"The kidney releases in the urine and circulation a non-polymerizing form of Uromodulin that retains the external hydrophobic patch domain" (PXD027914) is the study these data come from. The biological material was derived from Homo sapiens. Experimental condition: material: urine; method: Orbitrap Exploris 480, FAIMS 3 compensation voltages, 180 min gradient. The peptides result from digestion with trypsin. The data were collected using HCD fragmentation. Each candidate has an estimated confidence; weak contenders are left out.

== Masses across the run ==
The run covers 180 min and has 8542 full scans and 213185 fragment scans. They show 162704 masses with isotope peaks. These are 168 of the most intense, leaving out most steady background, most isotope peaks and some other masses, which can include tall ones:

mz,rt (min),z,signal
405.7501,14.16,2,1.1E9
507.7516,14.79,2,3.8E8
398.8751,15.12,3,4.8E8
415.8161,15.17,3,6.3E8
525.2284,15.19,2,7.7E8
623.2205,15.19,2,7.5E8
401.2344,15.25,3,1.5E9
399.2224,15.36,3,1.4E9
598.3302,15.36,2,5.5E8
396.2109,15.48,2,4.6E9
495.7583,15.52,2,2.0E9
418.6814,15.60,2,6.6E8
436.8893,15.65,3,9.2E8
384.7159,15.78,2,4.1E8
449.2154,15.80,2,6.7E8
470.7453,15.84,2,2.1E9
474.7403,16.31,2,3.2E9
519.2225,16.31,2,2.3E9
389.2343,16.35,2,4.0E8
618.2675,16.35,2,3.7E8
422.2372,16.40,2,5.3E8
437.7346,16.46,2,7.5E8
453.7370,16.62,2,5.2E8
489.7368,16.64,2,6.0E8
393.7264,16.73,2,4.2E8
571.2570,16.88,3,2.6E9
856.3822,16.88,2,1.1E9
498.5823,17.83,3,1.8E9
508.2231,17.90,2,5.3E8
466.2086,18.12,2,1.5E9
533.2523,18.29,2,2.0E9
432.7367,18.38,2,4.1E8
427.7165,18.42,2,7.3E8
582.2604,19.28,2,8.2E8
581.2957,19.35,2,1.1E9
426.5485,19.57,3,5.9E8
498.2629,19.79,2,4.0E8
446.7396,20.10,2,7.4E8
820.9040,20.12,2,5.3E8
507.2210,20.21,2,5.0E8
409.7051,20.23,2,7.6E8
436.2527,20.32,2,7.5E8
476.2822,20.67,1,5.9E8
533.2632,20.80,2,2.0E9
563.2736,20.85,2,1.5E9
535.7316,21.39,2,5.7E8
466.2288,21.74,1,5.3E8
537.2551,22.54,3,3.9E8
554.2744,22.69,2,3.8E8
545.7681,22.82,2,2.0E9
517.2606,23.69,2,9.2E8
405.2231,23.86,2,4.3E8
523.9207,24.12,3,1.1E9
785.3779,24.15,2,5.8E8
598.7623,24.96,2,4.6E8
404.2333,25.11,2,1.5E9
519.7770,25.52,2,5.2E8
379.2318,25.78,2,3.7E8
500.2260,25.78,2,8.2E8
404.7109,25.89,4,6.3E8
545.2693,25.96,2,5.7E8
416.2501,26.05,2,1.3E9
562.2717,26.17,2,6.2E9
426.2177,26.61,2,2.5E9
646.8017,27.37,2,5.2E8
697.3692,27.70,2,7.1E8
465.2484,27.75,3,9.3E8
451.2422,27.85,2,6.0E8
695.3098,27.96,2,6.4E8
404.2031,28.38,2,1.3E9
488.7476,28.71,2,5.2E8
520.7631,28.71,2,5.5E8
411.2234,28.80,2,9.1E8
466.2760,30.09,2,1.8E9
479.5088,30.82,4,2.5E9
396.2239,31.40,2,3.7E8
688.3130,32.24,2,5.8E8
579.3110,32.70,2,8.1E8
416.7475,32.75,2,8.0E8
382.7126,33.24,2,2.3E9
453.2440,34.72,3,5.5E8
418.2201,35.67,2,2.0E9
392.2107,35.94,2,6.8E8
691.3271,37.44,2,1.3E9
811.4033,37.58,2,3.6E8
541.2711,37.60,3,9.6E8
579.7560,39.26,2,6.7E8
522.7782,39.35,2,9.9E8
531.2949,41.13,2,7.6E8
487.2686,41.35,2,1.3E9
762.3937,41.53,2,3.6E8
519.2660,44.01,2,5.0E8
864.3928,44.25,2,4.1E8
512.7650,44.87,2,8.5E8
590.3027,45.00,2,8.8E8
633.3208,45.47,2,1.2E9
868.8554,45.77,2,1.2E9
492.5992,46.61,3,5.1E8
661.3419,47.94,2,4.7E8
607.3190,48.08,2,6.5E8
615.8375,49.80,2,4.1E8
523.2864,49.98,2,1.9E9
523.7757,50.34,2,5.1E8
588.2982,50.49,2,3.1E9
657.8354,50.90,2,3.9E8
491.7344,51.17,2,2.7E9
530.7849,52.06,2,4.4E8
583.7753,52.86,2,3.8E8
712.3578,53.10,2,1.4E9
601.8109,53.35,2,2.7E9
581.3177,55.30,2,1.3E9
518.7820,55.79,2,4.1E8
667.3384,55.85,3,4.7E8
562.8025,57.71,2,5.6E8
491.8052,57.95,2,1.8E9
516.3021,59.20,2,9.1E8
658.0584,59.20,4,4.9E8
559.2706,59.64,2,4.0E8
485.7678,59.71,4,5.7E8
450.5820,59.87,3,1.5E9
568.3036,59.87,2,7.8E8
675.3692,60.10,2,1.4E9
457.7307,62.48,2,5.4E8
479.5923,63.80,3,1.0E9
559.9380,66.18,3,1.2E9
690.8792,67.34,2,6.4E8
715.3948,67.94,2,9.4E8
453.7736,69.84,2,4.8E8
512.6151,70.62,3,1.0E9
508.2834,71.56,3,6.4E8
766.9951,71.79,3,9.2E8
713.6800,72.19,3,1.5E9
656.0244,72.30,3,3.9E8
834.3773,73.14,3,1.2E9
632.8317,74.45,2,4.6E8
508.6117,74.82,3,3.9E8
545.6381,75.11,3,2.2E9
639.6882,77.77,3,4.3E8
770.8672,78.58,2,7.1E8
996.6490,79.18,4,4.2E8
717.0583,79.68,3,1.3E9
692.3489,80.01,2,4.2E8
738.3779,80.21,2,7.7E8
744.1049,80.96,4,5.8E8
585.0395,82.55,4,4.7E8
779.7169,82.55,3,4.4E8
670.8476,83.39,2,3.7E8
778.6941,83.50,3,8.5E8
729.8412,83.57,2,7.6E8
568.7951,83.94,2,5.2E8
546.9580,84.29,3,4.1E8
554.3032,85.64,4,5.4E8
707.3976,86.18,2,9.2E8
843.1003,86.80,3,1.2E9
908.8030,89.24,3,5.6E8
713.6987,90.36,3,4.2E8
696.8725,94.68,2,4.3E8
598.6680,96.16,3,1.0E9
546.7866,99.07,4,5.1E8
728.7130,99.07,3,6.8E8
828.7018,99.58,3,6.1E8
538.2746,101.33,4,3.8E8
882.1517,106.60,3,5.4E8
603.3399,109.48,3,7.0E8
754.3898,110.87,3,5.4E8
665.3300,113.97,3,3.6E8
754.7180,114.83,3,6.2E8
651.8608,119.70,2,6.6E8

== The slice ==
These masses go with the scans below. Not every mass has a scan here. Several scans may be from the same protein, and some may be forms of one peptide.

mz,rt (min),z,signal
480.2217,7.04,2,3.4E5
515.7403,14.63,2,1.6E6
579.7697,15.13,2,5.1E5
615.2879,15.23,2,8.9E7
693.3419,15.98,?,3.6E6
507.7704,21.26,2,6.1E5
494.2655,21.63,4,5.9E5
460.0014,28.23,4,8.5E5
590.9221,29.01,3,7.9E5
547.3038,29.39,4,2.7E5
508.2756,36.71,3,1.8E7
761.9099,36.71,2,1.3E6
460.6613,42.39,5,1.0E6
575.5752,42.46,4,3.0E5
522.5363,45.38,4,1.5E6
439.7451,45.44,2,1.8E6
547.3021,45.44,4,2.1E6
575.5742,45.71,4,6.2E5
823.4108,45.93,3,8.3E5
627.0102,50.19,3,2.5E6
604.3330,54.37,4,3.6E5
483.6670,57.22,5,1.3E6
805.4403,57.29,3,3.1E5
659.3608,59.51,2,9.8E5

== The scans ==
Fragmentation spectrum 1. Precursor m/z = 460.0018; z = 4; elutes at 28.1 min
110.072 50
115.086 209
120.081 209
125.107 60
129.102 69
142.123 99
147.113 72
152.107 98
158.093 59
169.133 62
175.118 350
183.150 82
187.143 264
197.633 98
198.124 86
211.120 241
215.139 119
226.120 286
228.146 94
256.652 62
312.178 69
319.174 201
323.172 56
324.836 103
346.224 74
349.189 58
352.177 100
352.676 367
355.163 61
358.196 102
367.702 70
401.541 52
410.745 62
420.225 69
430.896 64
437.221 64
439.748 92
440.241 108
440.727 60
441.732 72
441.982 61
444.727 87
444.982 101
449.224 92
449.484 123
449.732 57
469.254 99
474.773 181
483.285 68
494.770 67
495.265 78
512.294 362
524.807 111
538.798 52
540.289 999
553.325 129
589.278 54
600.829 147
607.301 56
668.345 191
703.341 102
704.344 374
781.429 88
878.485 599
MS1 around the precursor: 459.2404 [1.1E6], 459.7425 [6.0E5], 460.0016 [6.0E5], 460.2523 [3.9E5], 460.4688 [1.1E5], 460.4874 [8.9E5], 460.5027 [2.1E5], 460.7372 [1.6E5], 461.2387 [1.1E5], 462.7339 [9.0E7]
Match: SARPGAPPPQPLDLQHR 99%
Source protein: Basement membrane-specific heparan sulfate proteoglycan core protein (HSPG2, P98160)
Peaks accounted for:
110.072	imm H
158.093	b3^2
175.118	y1
226.120	PGA internal
312.178	y2
319.174	b7^2
323.172	PPQ internal
367.702	b8^2
420.225	PPPQ internal
439.748	y7^2
440.241	y3
469.254	b5
494.770	y8-18^2
495.265	y8-17^2
512.294	a6
540.289	b6
553.325	y4
600.829	y10^2
668.345	y5
781.429	y6
878.485	y7

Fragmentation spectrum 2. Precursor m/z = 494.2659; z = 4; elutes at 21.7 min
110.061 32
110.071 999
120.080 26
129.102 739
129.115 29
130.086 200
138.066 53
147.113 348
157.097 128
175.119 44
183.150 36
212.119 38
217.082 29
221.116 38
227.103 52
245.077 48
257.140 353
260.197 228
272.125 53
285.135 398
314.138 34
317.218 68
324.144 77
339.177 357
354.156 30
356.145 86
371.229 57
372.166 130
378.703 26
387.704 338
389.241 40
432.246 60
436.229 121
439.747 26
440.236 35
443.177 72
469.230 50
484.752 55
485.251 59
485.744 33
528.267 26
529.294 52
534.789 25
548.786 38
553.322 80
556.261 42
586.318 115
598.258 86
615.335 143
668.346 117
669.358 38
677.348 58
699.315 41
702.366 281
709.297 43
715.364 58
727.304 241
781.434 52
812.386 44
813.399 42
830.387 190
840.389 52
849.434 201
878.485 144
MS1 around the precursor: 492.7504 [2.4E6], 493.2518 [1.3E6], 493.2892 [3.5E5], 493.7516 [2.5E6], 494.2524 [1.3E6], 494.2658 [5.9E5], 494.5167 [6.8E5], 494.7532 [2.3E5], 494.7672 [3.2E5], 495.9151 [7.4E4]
Compared with scan 1, this peptide measures about 137.06 Da heavier. The peaks in common include scan 1's y1, y3, y4, y5, y6, y7 and y7^2. Shifted by that mass, divided by the ion's charge: that scan's b6 to 677.348 (b7 here), b7^2 to 387.704 (b8^2 here), b8^2 to 436.229 (b9^2 here).
Match: HSARPGAPPPQPLDLQHR 99%
Source protein: Basement membrane-specific heparan sulfate proteoglycan core protein (HSPG2, P98160)
Peaks accounted for:
110.071	imm H
129.115	imm R
175.119	y1
339.177	b7^2
378.703	b8-18^2
387.704	b8^2
436.229	b9^2
439.747	y7^2
440.236	y3
484.752	b10^2
485.251	b10^2 isotope
548.786	b11^2
553.322	y4
668.346	y5
677.348	b7
702.366	b14-18^2
781.434	y6
878.485	y7

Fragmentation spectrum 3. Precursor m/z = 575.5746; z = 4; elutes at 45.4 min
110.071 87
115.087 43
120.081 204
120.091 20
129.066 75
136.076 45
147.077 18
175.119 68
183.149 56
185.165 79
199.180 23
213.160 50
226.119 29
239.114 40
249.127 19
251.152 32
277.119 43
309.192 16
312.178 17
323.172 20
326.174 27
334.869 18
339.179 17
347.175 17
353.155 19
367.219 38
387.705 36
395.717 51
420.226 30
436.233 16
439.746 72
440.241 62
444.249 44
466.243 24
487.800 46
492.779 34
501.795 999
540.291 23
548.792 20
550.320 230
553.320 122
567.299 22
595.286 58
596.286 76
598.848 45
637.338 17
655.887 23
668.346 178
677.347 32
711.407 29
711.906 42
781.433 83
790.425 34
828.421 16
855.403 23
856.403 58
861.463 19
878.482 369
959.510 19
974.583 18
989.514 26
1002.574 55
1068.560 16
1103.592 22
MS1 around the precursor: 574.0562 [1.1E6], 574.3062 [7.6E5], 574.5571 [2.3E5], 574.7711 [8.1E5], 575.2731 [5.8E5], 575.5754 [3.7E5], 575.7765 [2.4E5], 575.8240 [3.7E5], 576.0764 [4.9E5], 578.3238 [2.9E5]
Relative to scan 2, this peptide measures about 325.23 Da heavier. Shared peaks include that scan's y1, y3, y4, y5, y6, y7 and y7^2. Shifted by that mass, divided by the ion's charge: that scan's b7 to 1002.574 (b10 here), b7^2 to 501.795 (b10^2 here), b8^2 to 550.320 (b11^2 here), b9^2 to 598.848 (b12^2 here), b11^2 to 711.407 (b14^2 here).
Match: LVLHSARPGAPPPQPLDLQHR 99%
Source protein: Basement membrane-specific heparan sulfate proteoglycan core protein (HSPG2, P98160)
Peaks accounted for:
110.071	imm H
129.066	GA internal
175.119	y1
185.165	a2
213.160	b2
226.119	PQ internal
251.152	LH internal
312.178	y2
323.172	PPQ internal
334.869	b10^3
367.219	b11^3
420.226	PPPQ internal
439.746	y7^2
440.241	y3
501.795	b10^2
550.320	b11^2
553.320	y4
598.848	b12^2
668.346	y5
711.407	b14^2
711.906	b14^2 isotope
781.433	y6
861.463	y7-17
878.482	y7
974.583	a10
989.514	y8-17
1002.574	b10
1103.592	y9

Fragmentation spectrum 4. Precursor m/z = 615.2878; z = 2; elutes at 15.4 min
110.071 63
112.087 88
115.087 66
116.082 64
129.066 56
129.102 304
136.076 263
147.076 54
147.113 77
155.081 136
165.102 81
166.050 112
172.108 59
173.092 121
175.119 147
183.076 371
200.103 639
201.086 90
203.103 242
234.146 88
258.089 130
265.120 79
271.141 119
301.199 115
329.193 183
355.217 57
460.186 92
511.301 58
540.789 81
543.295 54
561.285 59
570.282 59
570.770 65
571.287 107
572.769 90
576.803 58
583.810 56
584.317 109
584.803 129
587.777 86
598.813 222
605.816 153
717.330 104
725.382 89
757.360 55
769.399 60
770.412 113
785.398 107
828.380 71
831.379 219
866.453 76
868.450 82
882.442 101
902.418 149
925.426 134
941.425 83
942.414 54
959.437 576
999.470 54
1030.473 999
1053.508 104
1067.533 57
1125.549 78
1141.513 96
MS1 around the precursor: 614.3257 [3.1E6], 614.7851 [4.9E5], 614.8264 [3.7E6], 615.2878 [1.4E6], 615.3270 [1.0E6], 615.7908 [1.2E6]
Match: AQAGANTRPC(+57.02)PS 99%
Source protein: Basement membrane-specific heparan sulfate proteoglycan core protein (HSPG2, P98160)
Peaks accounted for:
112.087	imm R-17
129.066	AG internal
172.108	a2
183.076	b2-17
200.103	b2
203.103	y2
258.089	PC(+57.02) internal
271.141	b3
460.186	y4
570.770	y11-18^2
717.330	y6
831.379	y7
902.418	y8
941.425	y9-18
942.414	y9-17
959.437	y9
1030.473	y10
1141.513	y11-17

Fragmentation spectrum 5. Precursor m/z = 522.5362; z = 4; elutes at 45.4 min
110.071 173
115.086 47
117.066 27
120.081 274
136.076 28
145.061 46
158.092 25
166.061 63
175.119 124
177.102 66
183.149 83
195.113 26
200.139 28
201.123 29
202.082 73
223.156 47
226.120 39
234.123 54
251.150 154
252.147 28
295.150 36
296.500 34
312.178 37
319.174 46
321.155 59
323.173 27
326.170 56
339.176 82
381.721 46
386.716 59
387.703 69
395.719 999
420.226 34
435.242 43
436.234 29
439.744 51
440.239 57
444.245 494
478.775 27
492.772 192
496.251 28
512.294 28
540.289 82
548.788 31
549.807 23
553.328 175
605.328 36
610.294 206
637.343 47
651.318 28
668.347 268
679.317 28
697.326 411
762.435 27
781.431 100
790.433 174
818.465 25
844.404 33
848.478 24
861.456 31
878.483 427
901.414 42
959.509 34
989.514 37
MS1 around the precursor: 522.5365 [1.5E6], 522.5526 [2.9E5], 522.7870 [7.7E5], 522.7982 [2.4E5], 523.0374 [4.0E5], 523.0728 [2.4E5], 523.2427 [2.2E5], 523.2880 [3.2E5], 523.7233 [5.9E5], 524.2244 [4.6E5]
Relative to scan 2, this peptide measures about 113.08 Da heavier. The peaks in common include that scan's y1, y3, y5, y6, y7 and y7^2. Shifted by that mass, divided by the ion's charge: scan 2's b7 to 790.433 (b8 here), b7^2 to 395.719 (b8^2 here), b8^2 to 444.245 (b9^2 here), b9^2 to 492.772 (b10^2 here), b11^2 to 605.328 (b12^2 here).
Match: LHSARPGAPPPQPLDLQHR 99%
Source protein: Basement membrane-specific heparan sulfate proteoglycan core protein (HSPG2, P98160)
Peaks accounted for:
110.071	imm H
158.092	y1-17
175.119	y1
195.113	PP internal
223.156	a2
226.120	PQ internal
251.150	b2
295.150	y2-17
296.500	b9^3
312.178	y2
323.173	b6-17^2
326.170	PLD internal
386.716	b8-18^2
395.719	b8^2
420.226	PPPQ internal
435.242	b9-18^2
436.234	b13^3
439.744	y7^2
440.239	y3
444.245	b9^2
492.772	b10^2
605.328	b12^2
651.318	y5-17
668.347	y5
762.435	a8
781.431	y6
790.433	b8
861.456	y7-17
878.483	y7
989.514	y8-17

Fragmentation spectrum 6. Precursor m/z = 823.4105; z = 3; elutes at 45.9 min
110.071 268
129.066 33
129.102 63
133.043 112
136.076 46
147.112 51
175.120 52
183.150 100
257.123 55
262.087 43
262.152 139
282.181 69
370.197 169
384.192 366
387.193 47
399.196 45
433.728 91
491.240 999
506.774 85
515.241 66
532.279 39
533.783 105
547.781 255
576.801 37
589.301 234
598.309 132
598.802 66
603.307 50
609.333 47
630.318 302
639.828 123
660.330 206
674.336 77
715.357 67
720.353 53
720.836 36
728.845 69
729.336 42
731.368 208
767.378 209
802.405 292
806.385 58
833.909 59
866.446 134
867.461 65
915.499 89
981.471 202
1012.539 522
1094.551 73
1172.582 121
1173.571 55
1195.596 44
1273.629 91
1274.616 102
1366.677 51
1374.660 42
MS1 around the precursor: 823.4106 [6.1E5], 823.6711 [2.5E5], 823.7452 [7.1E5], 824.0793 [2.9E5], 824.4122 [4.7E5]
Match: TRVTGDHVDLTTC(+57.02)PLAAGAQQEK 99%
Source protein: Cystatin-M (CST6, Q15828)
Peaks accounted for:
110.071	imm H
129.066	AG internal
129.102	y1-18
133.043	imm C(cam)
147.112	y1
257.123	QQ internal
262.087	TC(+57.02) internal
282.181	PLA internal
384.192	b7^2
433.728	b8^2
491.240	b9^2
506.774	y10^2
515.241	y4-17
532.279	y4
547.781	b10^2
589.301	b11-18^2
598.309	b11^2
603.307	y5
630.318	b6
639.828	b12-18^2
660.330	y6
728.845	b13^2
731.368	y7
767.378	b7
802.405	y8
833.909	b15^2
866.446	b8
915.499	y9
981.471	b9
1012.539	y10
1094.551	b10
1172.582	y11
1195.596	b11
1273.629	y12
1374.660	y13

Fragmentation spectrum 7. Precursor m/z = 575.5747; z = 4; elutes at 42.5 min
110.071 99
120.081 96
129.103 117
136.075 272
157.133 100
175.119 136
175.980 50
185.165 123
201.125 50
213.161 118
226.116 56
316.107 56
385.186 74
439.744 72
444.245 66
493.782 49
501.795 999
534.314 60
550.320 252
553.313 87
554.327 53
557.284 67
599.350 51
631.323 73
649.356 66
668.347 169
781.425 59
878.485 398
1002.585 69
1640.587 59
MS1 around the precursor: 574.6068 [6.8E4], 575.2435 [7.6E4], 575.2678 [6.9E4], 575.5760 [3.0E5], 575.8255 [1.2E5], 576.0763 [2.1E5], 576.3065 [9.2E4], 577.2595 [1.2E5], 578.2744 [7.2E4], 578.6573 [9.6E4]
Same precursor as scan 3, but 3 min earlier. Shared peaks include scan 3's b10^2, b11^2, y1, y4, y5, y6, y7 and y7^2.
Match: LVLHSARPGAPPPQPLDLQHR 90%
Source protein: Basement membrane-specific heparan sulfate proteoglycan core protein (HSPG2, P98160)
Peaks accounted for:
110.071	imm H
175.119	y1
185.165	a2
213.161	b2
226.116	PQ internal
439.744	y7^2
501.795	b10^2
550.320	b11^2
553.313	y4
649.356	y11^2
668.347	y5
781.425	y6
878.485	y7
1002.585	b10

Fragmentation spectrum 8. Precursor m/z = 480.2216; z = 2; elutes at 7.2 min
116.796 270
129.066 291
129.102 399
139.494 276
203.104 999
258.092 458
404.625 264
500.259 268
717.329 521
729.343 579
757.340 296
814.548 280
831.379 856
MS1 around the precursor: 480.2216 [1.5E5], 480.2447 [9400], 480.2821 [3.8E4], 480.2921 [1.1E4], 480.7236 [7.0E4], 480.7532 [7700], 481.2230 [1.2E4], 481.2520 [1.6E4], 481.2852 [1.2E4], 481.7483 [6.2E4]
Compared with scan 4, this peptide measures about 270.13 Da lighter. Recurring here: that scan's y2, y6 and y7.
Match: GANTRPC(+57.02)PS 99%
Source protein: Basement membrane-specific heparan sulfate proteoglycan core protein (HSPG2, P98160)
Peaks accounted for:
129.066	b2
203.104	y2
258.092	PC(+57.02) internal
500.259	b5
717.329	y6
729.343	a7
757.340	b7
831.379	y7

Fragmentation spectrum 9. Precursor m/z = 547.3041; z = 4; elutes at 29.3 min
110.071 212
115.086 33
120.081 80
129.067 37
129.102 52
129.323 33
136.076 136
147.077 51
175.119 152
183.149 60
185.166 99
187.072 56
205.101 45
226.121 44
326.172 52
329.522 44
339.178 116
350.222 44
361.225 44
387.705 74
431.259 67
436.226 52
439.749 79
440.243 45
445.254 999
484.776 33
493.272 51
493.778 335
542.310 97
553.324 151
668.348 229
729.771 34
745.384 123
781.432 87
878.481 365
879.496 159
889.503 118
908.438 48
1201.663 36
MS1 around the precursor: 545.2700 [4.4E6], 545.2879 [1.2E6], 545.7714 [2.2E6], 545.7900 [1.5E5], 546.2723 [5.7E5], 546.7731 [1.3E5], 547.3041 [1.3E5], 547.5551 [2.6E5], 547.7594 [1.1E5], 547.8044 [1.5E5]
Relative to scan 5, the neutral mass is about 99.07 Da heavier. The peaks in common include scan 5's y1, y3, y5, y6, y7 and y7^2. Shifted by that mass, divided by the ion's charge: that scan's b2 to 350.222 (b3 here), b8 to 889.503 (b9 here), b8^2 to 445.254 (b9^2 here), b9^2 to 493.778 (b10^2 here), b9^3 to 329.522 (b10^3 here).
Match: VLHSARPGAPPPQPLDLQHR 99%
Source protein: Basement membrane-specific heparan sulfate proteoglycan core protein (HSPG2, P98160)
Peaks accounted for:
110.071	imm H
129.067	GA internal
175.119	y1
185.166	a2
226.121	PQ internal
326.172	PLD internal
329.522	b10^3
350.222	b3
439.749	y7^2
440.243	y3
445.254	b9^2
484.776	b10-18^2
493.778	b10^2
542.310	b11^2
553.324	y4
668.348	y5
781.432	y6
878.481	y7
889.503	b9

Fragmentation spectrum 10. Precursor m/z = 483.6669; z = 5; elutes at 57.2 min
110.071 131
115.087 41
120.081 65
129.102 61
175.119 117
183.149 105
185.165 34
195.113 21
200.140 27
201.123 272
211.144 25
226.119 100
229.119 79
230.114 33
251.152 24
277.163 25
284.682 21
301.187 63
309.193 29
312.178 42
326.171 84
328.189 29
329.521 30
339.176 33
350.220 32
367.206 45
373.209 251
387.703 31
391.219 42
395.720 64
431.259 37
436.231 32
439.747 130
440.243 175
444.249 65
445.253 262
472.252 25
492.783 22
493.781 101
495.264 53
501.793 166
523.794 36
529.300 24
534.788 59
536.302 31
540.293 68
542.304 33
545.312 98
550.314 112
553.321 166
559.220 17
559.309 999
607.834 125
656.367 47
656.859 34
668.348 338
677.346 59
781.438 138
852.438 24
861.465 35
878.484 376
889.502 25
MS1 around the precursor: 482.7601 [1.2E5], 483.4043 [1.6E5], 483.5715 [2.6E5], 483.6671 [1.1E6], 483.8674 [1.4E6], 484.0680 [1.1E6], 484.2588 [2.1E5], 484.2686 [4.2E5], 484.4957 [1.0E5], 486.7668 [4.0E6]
Relative to scan 7, the neutral mass is about 115.03 Da heavier. Recurring here: scan 7's y1, y4, y5, y6, y7 and y7^2. Moved by the same mass, divided by the ion's charge: that scan's b2 to 328.189 (b3 here), b10^2 to 559.309 (b11^2 here), b11^2 to 607.834 (b12^2 here).
Match: N(+0.98)LVLHSARPGAPPPQPLDLQHR 98%
Source protein: Basement membrane-specific heparan sulfate proteoglycan core protein (HSPG2, P98160)
Peaks accounted for:
110.071	imm H
175.119	y1
183.149	PL-28 internal
195.113	PP internal
201.123	a2
211.144	PL internal
226.119	PQ internal
229.119	b2
251.152	LH internal
277.163	y4^2
312.178	y2
326.171	PLD internal
328.189	b3
350.220	VLH internal
373.209	b11^3
391.219	y6^2
439.747	y7^2
440.243	y3
495.264	y8-17^2
523.794	b10^2
536.302	y4-17
550.314	b11-18^2
553.321	y4
559.309	b11^2
607.834	b12^2
656.367	b13^2
668.348	y5
781.438	y6
861.465	y7-17
878.484	y7

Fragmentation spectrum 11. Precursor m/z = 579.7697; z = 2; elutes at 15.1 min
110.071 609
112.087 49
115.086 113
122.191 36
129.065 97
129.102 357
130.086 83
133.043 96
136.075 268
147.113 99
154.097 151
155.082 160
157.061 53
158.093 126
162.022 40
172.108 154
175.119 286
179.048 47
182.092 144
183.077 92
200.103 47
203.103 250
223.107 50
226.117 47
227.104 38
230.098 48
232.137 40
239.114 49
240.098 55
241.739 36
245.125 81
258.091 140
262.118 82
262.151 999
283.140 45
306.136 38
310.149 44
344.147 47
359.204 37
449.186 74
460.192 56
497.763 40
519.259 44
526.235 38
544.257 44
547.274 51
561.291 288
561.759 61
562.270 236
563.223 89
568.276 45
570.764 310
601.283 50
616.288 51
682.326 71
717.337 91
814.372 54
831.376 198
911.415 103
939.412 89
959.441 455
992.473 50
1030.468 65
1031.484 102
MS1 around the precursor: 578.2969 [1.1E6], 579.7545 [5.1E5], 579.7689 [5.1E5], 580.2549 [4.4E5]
Against scan 4, this peptide measures about 71.04 Da lighter. The peaks in common include scan 4's y2, y4, y6, y7, y9 and y10. Shifted by that mass: scan 4's b3 to 200.103 (b2 here).
Match: QAGANTRPC(+57.02)PS 99%
Source protein: Basement membrane-specific heparan sulfate proteoglycan core protein (HSPG2, P98160)
Peaks accounted for:
112.087	imm R-17
133.043	imm C(cam)
172.108	a2
182.092	b2-18
183.077	b2-17
200.103	b2
203.103	y2
239.114	b3-18
240.098	b3-17
310.149	b4-18
460.192	y4
526.235	b6-17
570.764	precursor-18^2
616.288	y5
682.326	b7-17
717.337	y6
831.376	y7
939.412	b9-17
959.441	y9
1030.468	y10

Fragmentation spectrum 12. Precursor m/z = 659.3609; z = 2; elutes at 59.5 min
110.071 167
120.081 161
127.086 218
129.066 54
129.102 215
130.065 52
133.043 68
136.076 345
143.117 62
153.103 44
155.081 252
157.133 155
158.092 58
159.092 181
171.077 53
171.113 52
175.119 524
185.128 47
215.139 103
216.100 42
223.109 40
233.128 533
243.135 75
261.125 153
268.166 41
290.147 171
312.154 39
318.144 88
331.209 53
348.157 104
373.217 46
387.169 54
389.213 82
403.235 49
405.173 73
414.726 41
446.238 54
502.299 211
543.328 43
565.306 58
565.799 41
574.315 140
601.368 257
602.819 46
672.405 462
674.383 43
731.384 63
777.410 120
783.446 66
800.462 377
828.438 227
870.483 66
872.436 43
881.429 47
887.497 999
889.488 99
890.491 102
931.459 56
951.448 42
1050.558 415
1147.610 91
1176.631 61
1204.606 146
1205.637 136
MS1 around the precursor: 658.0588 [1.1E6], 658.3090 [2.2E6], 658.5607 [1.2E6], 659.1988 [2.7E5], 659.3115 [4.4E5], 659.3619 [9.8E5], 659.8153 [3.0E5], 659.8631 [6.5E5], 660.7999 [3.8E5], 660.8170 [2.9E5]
Match: IGPYSQAVLVDR 99%
Source protein: 2-iminobutanoate/2-iminopropanoate deaminase (RIDA, P52758)
Peaks accounted for:
127.086	GP-28 internal
136.076	imm Y
143.117	a2
153.103	b2-18
155.081	GP internal
158.092	y1-17
171.113	b2
175.119	y1
216.100	SQ internal
233.128	PY-28 internal
261.125	PY internal
268.166	b3
290.147	y2
318.144	GPY internal
348.157	PYS internal
389.213	y3
502.299	y4
565.306	y10-18^2
565.799	y10-17^2
574.315	y10^2
601.368	y5
602.819	y11^2
672.405	y6
800.462	y7
887.497	y8
1050.558	y9
1147.610	y10

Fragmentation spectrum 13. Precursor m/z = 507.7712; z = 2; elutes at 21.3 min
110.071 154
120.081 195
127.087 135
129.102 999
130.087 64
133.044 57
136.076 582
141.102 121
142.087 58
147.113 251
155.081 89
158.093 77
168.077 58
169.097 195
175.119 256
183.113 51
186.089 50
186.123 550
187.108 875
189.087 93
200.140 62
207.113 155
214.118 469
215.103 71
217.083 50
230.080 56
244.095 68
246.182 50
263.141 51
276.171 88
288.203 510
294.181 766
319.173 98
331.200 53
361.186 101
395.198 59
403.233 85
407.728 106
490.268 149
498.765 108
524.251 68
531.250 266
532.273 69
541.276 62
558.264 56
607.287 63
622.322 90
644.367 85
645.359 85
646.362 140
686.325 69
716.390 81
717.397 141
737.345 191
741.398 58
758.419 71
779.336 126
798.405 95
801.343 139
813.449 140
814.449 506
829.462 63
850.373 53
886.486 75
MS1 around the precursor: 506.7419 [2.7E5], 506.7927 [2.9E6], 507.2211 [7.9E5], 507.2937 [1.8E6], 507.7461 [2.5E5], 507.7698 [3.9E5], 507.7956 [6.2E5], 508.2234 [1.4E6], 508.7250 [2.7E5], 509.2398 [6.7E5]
Match: QGANINEIR 85%
Source protein: Poly(rC)-binding protein 1 (PCBP1, Q15365)
Peaks accounted for:
158.093	a2
168.077	b2-18
175.119	y1
186.089	b2
288.203	y2
498.765	precursor-18^2
644.367	y5
741.398	y6-17
758.419	y6
829.462	y7
886.486	y8
Apparently also in the isolation window: DVDGAYM(+15.99)TK, 2+, precursor 508.22. Ions: y1 147.113, b2 215.103, y3 395.198, y4 558.264, y6 686.325, y7 801.343

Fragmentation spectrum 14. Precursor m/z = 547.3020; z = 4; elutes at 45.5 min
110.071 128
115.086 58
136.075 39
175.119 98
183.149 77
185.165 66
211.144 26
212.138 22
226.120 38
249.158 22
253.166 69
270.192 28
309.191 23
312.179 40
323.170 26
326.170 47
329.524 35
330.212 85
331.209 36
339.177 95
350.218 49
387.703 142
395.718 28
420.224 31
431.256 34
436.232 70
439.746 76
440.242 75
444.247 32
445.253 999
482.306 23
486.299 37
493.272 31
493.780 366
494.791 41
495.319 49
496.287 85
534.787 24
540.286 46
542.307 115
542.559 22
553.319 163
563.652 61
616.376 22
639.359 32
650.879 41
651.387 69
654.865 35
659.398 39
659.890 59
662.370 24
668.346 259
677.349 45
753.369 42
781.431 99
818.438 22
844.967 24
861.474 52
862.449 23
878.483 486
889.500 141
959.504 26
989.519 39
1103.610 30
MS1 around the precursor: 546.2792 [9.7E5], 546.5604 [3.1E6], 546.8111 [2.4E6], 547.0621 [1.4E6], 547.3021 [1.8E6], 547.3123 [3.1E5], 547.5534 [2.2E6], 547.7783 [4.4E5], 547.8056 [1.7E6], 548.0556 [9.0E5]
The same precursor as scan 9, but 16 min later. Shared peaks include scan 9's b10^3, b11^2, y1, y4, y5, y6, y7 and y7^2.
Match: VLHSARPGAPPPQPLDLQHR 99%
Source protein: Basement membrane-specific heparan sulfate proteoglycan core protein (HSPG2, P98160)
Peaks accounted for:
110.071	imm H
175.119	y1
183.149	PL-28 internal
185.165	a2
211.144	PL internal
226.120	PQ internal
312.179	y2
323.170	PPQ internal
326.170	PLD internal
329.524	b10^3
350.218	b3
420.224	PPPQ internal
439.746	y7^2
445.253	b9^2
493.780	b10^2
542.307	b11^2
553.319	y4
654.865	b13^2
668.346	y5
781.431	y6
878.483	y7
889.500	b9
989.519	y8-17

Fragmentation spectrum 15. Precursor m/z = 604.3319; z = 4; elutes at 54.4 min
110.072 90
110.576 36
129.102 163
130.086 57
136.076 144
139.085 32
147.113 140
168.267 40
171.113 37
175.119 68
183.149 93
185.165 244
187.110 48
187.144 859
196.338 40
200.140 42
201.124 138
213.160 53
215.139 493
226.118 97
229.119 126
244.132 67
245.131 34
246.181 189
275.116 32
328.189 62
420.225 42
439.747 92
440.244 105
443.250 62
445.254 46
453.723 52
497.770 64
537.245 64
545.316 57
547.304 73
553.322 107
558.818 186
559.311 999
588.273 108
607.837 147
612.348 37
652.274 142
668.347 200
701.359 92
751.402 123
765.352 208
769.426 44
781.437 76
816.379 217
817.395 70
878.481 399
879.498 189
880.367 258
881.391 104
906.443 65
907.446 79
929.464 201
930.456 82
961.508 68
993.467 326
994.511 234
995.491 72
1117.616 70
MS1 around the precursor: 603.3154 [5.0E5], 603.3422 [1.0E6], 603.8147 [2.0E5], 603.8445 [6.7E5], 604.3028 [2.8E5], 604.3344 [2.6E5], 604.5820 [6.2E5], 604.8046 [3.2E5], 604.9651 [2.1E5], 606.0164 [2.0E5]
The same neutral mass as scan 10, at another charge, but 3 min earlier. Recurring here: that scan's b11^2, b12^2, y1, y4, y5, y6, y7 and y7^2.
Match: N(+0.98)LVLHSARPGAPPPQPLDLQHR 90%
Source protein: Basement membrane-specific heparan sulfate proteoglycan core protein (HSPG2, P98160)
Peaks accounted for:
110.072	imm H
175.119	y1
201.124	a2
226.118	PGA internal
229.119	b2
328.189	b3
420.225	PPPQ internal
439.747	y7^2
547.304	y20^4
553.322	y4
559.311	b11^2
607.837	b12^2
668.347	y5
781.437	y6
878.481	y7
1117.616	b11

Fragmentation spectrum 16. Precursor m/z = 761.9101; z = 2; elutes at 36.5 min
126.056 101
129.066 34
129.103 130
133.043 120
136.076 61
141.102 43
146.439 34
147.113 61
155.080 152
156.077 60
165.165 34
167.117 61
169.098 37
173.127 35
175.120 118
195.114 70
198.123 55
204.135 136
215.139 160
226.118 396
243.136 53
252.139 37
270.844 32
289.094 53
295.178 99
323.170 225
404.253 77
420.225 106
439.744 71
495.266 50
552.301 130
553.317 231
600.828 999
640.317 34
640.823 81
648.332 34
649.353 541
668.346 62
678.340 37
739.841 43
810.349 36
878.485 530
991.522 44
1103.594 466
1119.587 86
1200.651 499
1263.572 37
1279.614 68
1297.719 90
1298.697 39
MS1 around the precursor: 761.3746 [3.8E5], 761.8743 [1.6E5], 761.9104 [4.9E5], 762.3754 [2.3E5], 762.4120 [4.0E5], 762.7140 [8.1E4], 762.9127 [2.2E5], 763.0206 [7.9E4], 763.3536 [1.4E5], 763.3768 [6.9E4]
Relative to scan 1, this peptide measures about 314.17 Da lighter. The peaks in common include scan 1's y1, y4, y5, y7, y7^2 and y10^2. Shifted by that mass: that scan's b5 to 155.080 (b2 here), b6 to 226.118 (b3 here).
Match: PGAPPPQPLDLQHR 99%
Source protein: Basement membrane-specific heparan sulfate proteoglycan core protein (HSPG2, P98160)
Peaks accounted for:
129.066	GA internal
141.102	AP-28 internal
155.080	b2
167.117	PP-28 internal
169.098	AP internal
175.120	y1
195.114	PP internal
198.123	a3
226.118	b3
295.178	a4
323.170	b4
420.225	b5
439.744	y7^2
495.266	y8-17^2
552.301	y9^2
553.317	y4
600.828	y10^2
648.332	PPQPLD internal
649.353	y11^2
668.346	y5
878.485	y7
1103.594	y9
1200.651	y10
1297.719	y11

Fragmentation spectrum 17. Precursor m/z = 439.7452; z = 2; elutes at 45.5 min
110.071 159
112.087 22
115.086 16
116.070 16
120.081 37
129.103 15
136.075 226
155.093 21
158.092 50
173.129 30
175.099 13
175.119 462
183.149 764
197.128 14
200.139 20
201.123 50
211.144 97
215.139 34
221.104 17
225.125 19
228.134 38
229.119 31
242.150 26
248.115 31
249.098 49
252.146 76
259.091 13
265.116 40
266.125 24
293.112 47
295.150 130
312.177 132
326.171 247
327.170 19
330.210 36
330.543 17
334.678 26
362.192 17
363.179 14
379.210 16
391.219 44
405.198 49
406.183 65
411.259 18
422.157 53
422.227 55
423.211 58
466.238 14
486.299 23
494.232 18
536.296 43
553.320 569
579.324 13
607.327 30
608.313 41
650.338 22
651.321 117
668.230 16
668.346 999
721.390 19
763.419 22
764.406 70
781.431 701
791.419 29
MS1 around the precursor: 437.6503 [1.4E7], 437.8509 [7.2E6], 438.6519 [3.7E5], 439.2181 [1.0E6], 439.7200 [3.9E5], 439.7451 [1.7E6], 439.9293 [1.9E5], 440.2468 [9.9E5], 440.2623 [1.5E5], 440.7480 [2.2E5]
Relative to scan 16, this peptide measures about 644.33 Da lighter. Recurring here: scan 16's y1, y4 and y5.
Match: PLDLQHR 98%
Source protein: Basement membrane-specific heparan sulfate proteoglycan core protein (HSPG2, P98160) (or a close relative)
Peaks accounted for:
110.071	imm H
112.087	imm R-17
158.092	y1-17
175.119	y1
183.149	a2
201.123	LD-28 internal
211.144	b2
229.119	LD internal
242.150	LQ internal
266.125	QH internal
295.150	y2-17
312.177	y2
326.171	b3
334.678	y5^2
379.210	LQH internal
391.219	y6^2
422.227	y3-18
423.211	y3-17
494.232	DLQH internal
536.296	y4-17
553.320	y4
650.338	y5-18
651.321	y5-17
668.346	y5
763.419	y6-18
764.406	y6-17
781.431	y6

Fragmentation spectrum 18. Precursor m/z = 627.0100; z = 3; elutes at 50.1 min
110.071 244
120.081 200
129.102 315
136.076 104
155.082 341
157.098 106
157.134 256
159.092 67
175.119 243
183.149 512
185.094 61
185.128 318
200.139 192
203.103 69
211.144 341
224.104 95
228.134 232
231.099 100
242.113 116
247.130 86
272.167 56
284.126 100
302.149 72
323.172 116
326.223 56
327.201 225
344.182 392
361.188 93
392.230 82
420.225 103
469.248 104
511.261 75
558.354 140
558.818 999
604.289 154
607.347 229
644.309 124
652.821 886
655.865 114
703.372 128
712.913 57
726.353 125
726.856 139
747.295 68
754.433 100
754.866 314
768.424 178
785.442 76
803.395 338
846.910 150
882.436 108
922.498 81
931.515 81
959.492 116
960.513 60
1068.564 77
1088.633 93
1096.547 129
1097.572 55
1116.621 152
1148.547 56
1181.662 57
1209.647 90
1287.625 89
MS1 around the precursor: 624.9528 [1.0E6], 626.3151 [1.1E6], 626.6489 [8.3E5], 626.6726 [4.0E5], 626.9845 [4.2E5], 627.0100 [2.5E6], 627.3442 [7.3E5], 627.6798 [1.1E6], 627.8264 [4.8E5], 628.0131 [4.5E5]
Match: NLVLHSARPGAPPPQPLD 85%
Source protein: Basement membrane-specific heparan sulfate proteoglycan core protein (HSPG2, P98160)
Peaks accounted for:
110.071	imm H
200.139	a2
228.134	b2
247.130	y2
323.172	PPQ internal
327.201	b3
344.182	y3
420.225	PPPQ internal
558.818	b11^2
607.347	b12^2
655.865	b13^2
768.424	b15^2
1088.633	a11
1116.621	b11

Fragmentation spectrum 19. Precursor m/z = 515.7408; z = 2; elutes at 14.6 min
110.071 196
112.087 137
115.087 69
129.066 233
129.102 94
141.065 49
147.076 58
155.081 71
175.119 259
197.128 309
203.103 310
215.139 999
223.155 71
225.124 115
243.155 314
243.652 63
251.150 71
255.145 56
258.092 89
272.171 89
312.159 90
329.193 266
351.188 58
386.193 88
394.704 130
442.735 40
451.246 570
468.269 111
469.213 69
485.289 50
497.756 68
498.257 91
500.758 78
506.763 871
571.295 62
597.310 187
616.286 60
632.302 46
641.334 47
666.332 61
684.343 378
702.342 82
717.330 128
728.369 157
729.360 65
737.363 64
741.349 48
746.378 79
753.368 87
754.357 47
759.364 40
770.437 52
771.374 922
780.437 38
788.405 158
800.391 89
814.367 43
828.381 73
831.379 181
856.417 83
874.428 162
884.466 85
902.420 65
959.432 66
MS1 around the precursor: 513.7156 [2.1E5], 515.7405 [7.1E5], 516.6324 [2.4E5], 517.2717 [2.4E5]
Against scan 8, this peptide measures about 71.04 Da heavier. Recurring here: that scan's y2, y6 and y7. Shifted by that mass: scan 8's b5 to 571.295 (b6 here), b7 to 828.381 (b8 here).
Match: AGANTRPC(+57.02)PS 90%
Source protein: Basement membrane-specific heparan sulfate proteoglycan core protein (HSPG2, P98160)
Peaks accounted for:
112.087	imm R-17
129.066	b2
203.103	y2
571.295	b6
616.286	y5
717.330	y6
828.381	b8
831.379	y7
902.420	y8
959.432	y9

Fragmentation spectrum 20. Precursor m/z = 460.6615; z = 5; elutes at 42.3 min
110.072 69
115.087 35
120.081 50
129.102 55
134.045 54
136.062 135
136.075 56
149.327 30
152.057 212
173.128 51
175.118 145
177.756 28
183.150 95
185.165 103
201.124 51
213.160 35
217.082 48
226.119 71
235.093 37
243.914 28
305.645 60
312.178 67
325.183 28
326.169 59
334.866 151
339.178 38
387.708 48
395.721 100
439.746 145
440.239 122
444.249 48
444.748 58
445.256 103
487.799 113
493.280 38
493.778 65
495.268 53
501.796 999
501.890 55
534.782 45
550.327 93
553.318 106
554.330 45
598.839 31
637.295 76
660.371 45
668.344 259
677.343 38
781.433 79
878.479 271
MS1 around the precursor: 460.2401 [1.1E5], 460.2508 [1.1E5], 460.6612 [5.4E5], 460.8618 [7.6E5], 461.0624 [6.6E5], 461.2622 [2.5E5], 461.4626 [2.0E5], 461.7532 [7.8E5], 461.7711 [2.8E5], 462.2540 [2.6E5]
Same neutral mass as scan 7, in a different charge state and at about the same time. Shared peaks include scan 7's b2, b10^2, y1, y4, y5, y6, y7 and y7^2.
Match: LVLHSARPGAPPPQPLDLQHR 99%
Source protein: Basement membrane-specific heparan sulfate proteoglycan core protein (HSPG2, P98160)
Peaks accounted for:
110.072	imm H
175.118	y1
185.165	a2
213.160	b2
226.119	PQ internal
312.178	y2
326.169	y5-17^2
334.866	b10^3
439.746	y7^2
440.239	y3
493.280	b10-17^2
495.268	y8-17^2
501.796	b10^2
550.327	b5
553.318	y4
598.839	b12^2
668.344	y5
781.433	y6
878.479	y7

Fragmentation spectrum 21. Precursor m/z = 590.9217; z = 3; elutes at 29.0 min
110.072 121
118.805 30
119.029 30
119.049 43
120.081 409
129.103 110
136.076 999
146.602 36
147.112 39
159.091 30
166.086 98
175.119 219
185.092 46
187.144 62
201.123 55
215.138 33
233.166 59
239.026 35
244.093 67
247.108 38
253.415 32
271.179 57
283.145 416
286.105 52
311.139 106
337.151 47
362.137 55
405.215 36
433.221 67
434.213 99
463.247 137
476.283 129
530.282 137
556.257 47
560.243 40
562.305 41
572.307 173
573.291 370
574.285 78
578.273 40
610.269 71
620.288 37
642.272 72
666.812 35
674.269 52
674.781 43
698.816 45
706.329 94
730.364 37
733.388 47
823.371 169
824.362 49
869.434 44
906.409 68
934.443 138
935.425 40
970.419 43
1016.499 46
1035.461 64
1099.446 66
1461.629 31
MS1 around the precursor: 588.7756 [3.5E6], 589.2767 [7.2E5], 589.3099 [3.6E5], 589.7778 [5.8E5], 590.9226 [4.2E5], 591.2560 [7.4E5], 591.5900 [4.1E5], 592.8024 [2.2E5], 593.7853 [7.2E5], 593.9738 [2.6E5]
Match: YFLTM(+15.99)EM(+15.99)GSTDC(+57.02)RK 99%
Source protein: Cystatin-M (CST6, Q15828)
Peaks accounted for:
120.081	imm F
129.103	y1-18
136.076	imm Y
147.112	y1
187.144	LT-28 internal
215.138	LT internal
283.145	a2
311.139	b2
463.247	y3
578.273	y4
642.272	y11-64^2
674.269	y11^2
823.371	y7
906.409	y8-64
970.419	y8
1099.446	y9

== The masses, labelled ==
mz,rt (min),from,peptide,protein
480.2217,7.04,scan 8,GANTRPC(+57.02)PS,HSPG2
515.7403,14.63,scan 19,AGANTRPC(+57.02)PS,HSPG2
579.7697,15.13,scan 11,QAGANTRPC(+57.02)PS,HSPG2
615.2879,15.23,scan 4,AQAGANTRPC(+57.02)PS,HSPG2
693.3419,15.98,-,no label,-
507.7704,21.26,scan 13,QGANINEIR,PCBP1
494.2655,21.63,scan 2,HSARPGAPPPQPLDLQHR,HSPG2
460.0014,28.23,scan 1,SARPGAPPPQPLDLQHR,HSPG2
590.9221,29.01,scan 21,YFLTM(+15.99)EM(+15.99)GSTDC(+57.02)RK,CST6
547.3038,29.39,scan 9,VLHSARPGAPPPQPLDLQHR,HSPG2
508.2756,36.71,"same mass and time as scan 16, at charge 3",PGAPPPQPLDLQHR,HSPG2
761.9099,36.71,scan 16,PGAPPPQPLDLQHR,HSPG2
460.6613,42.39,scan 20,LVLHSARPGAPPPQPLDLQHR,HSPG2
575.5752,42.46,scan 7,LVLHSARPGAPPPQPLDLQHR,HSPG2
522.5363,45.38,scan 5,LHSARPGAPPPQPLDLQHR,HSPG2
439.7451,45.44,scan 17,PLDLQHR,HSPG2 (or a close relative)
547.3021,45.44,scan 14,VLHSARPGAPPPQPLDLQHR,HSPG2
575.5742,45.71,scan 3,LVLHSARPGAPPPQPLDLQHR,HSPG2
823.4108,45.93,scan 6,TRVTGDHVDLTTC(+57.02)PLAAGAQQEK,CST6
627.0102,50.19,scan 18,NLVLHSARPGAPPPQPLD,HSPG2
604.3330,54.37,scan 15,N(+0.98)LVLHSARPGAPPPQPLDLQHR,HSPG2
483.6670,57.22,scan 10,N(+0.98)LVLHSARPGAPPPQPLDLQHR,HSPG2
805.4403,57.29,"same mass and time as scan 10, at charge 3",N(+0.98)LVLHSARPGAPPPQPLDLQHR,HSPG2
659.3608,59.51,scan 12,IGPYSQAVLVDR,RIDA

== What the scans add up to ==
- Scans 1, 2, 3, 4, 5, 7, 8, 9, 10, 11, 14, 15, 16, 17, 18, 19 and 20: 13 peptides of Basement membrane-specific heparan sulfate proteoglycan core protein (HSPG2, P98160). These scans cover residues 4358-4391 of its 4391 residues. 1 of the peptides could also come from a close relative.
- Scans 6 and 21: 2 peptides of Cystatin-M (CST6, Q15828). These scans cover residues 87-123 of its 149 residues.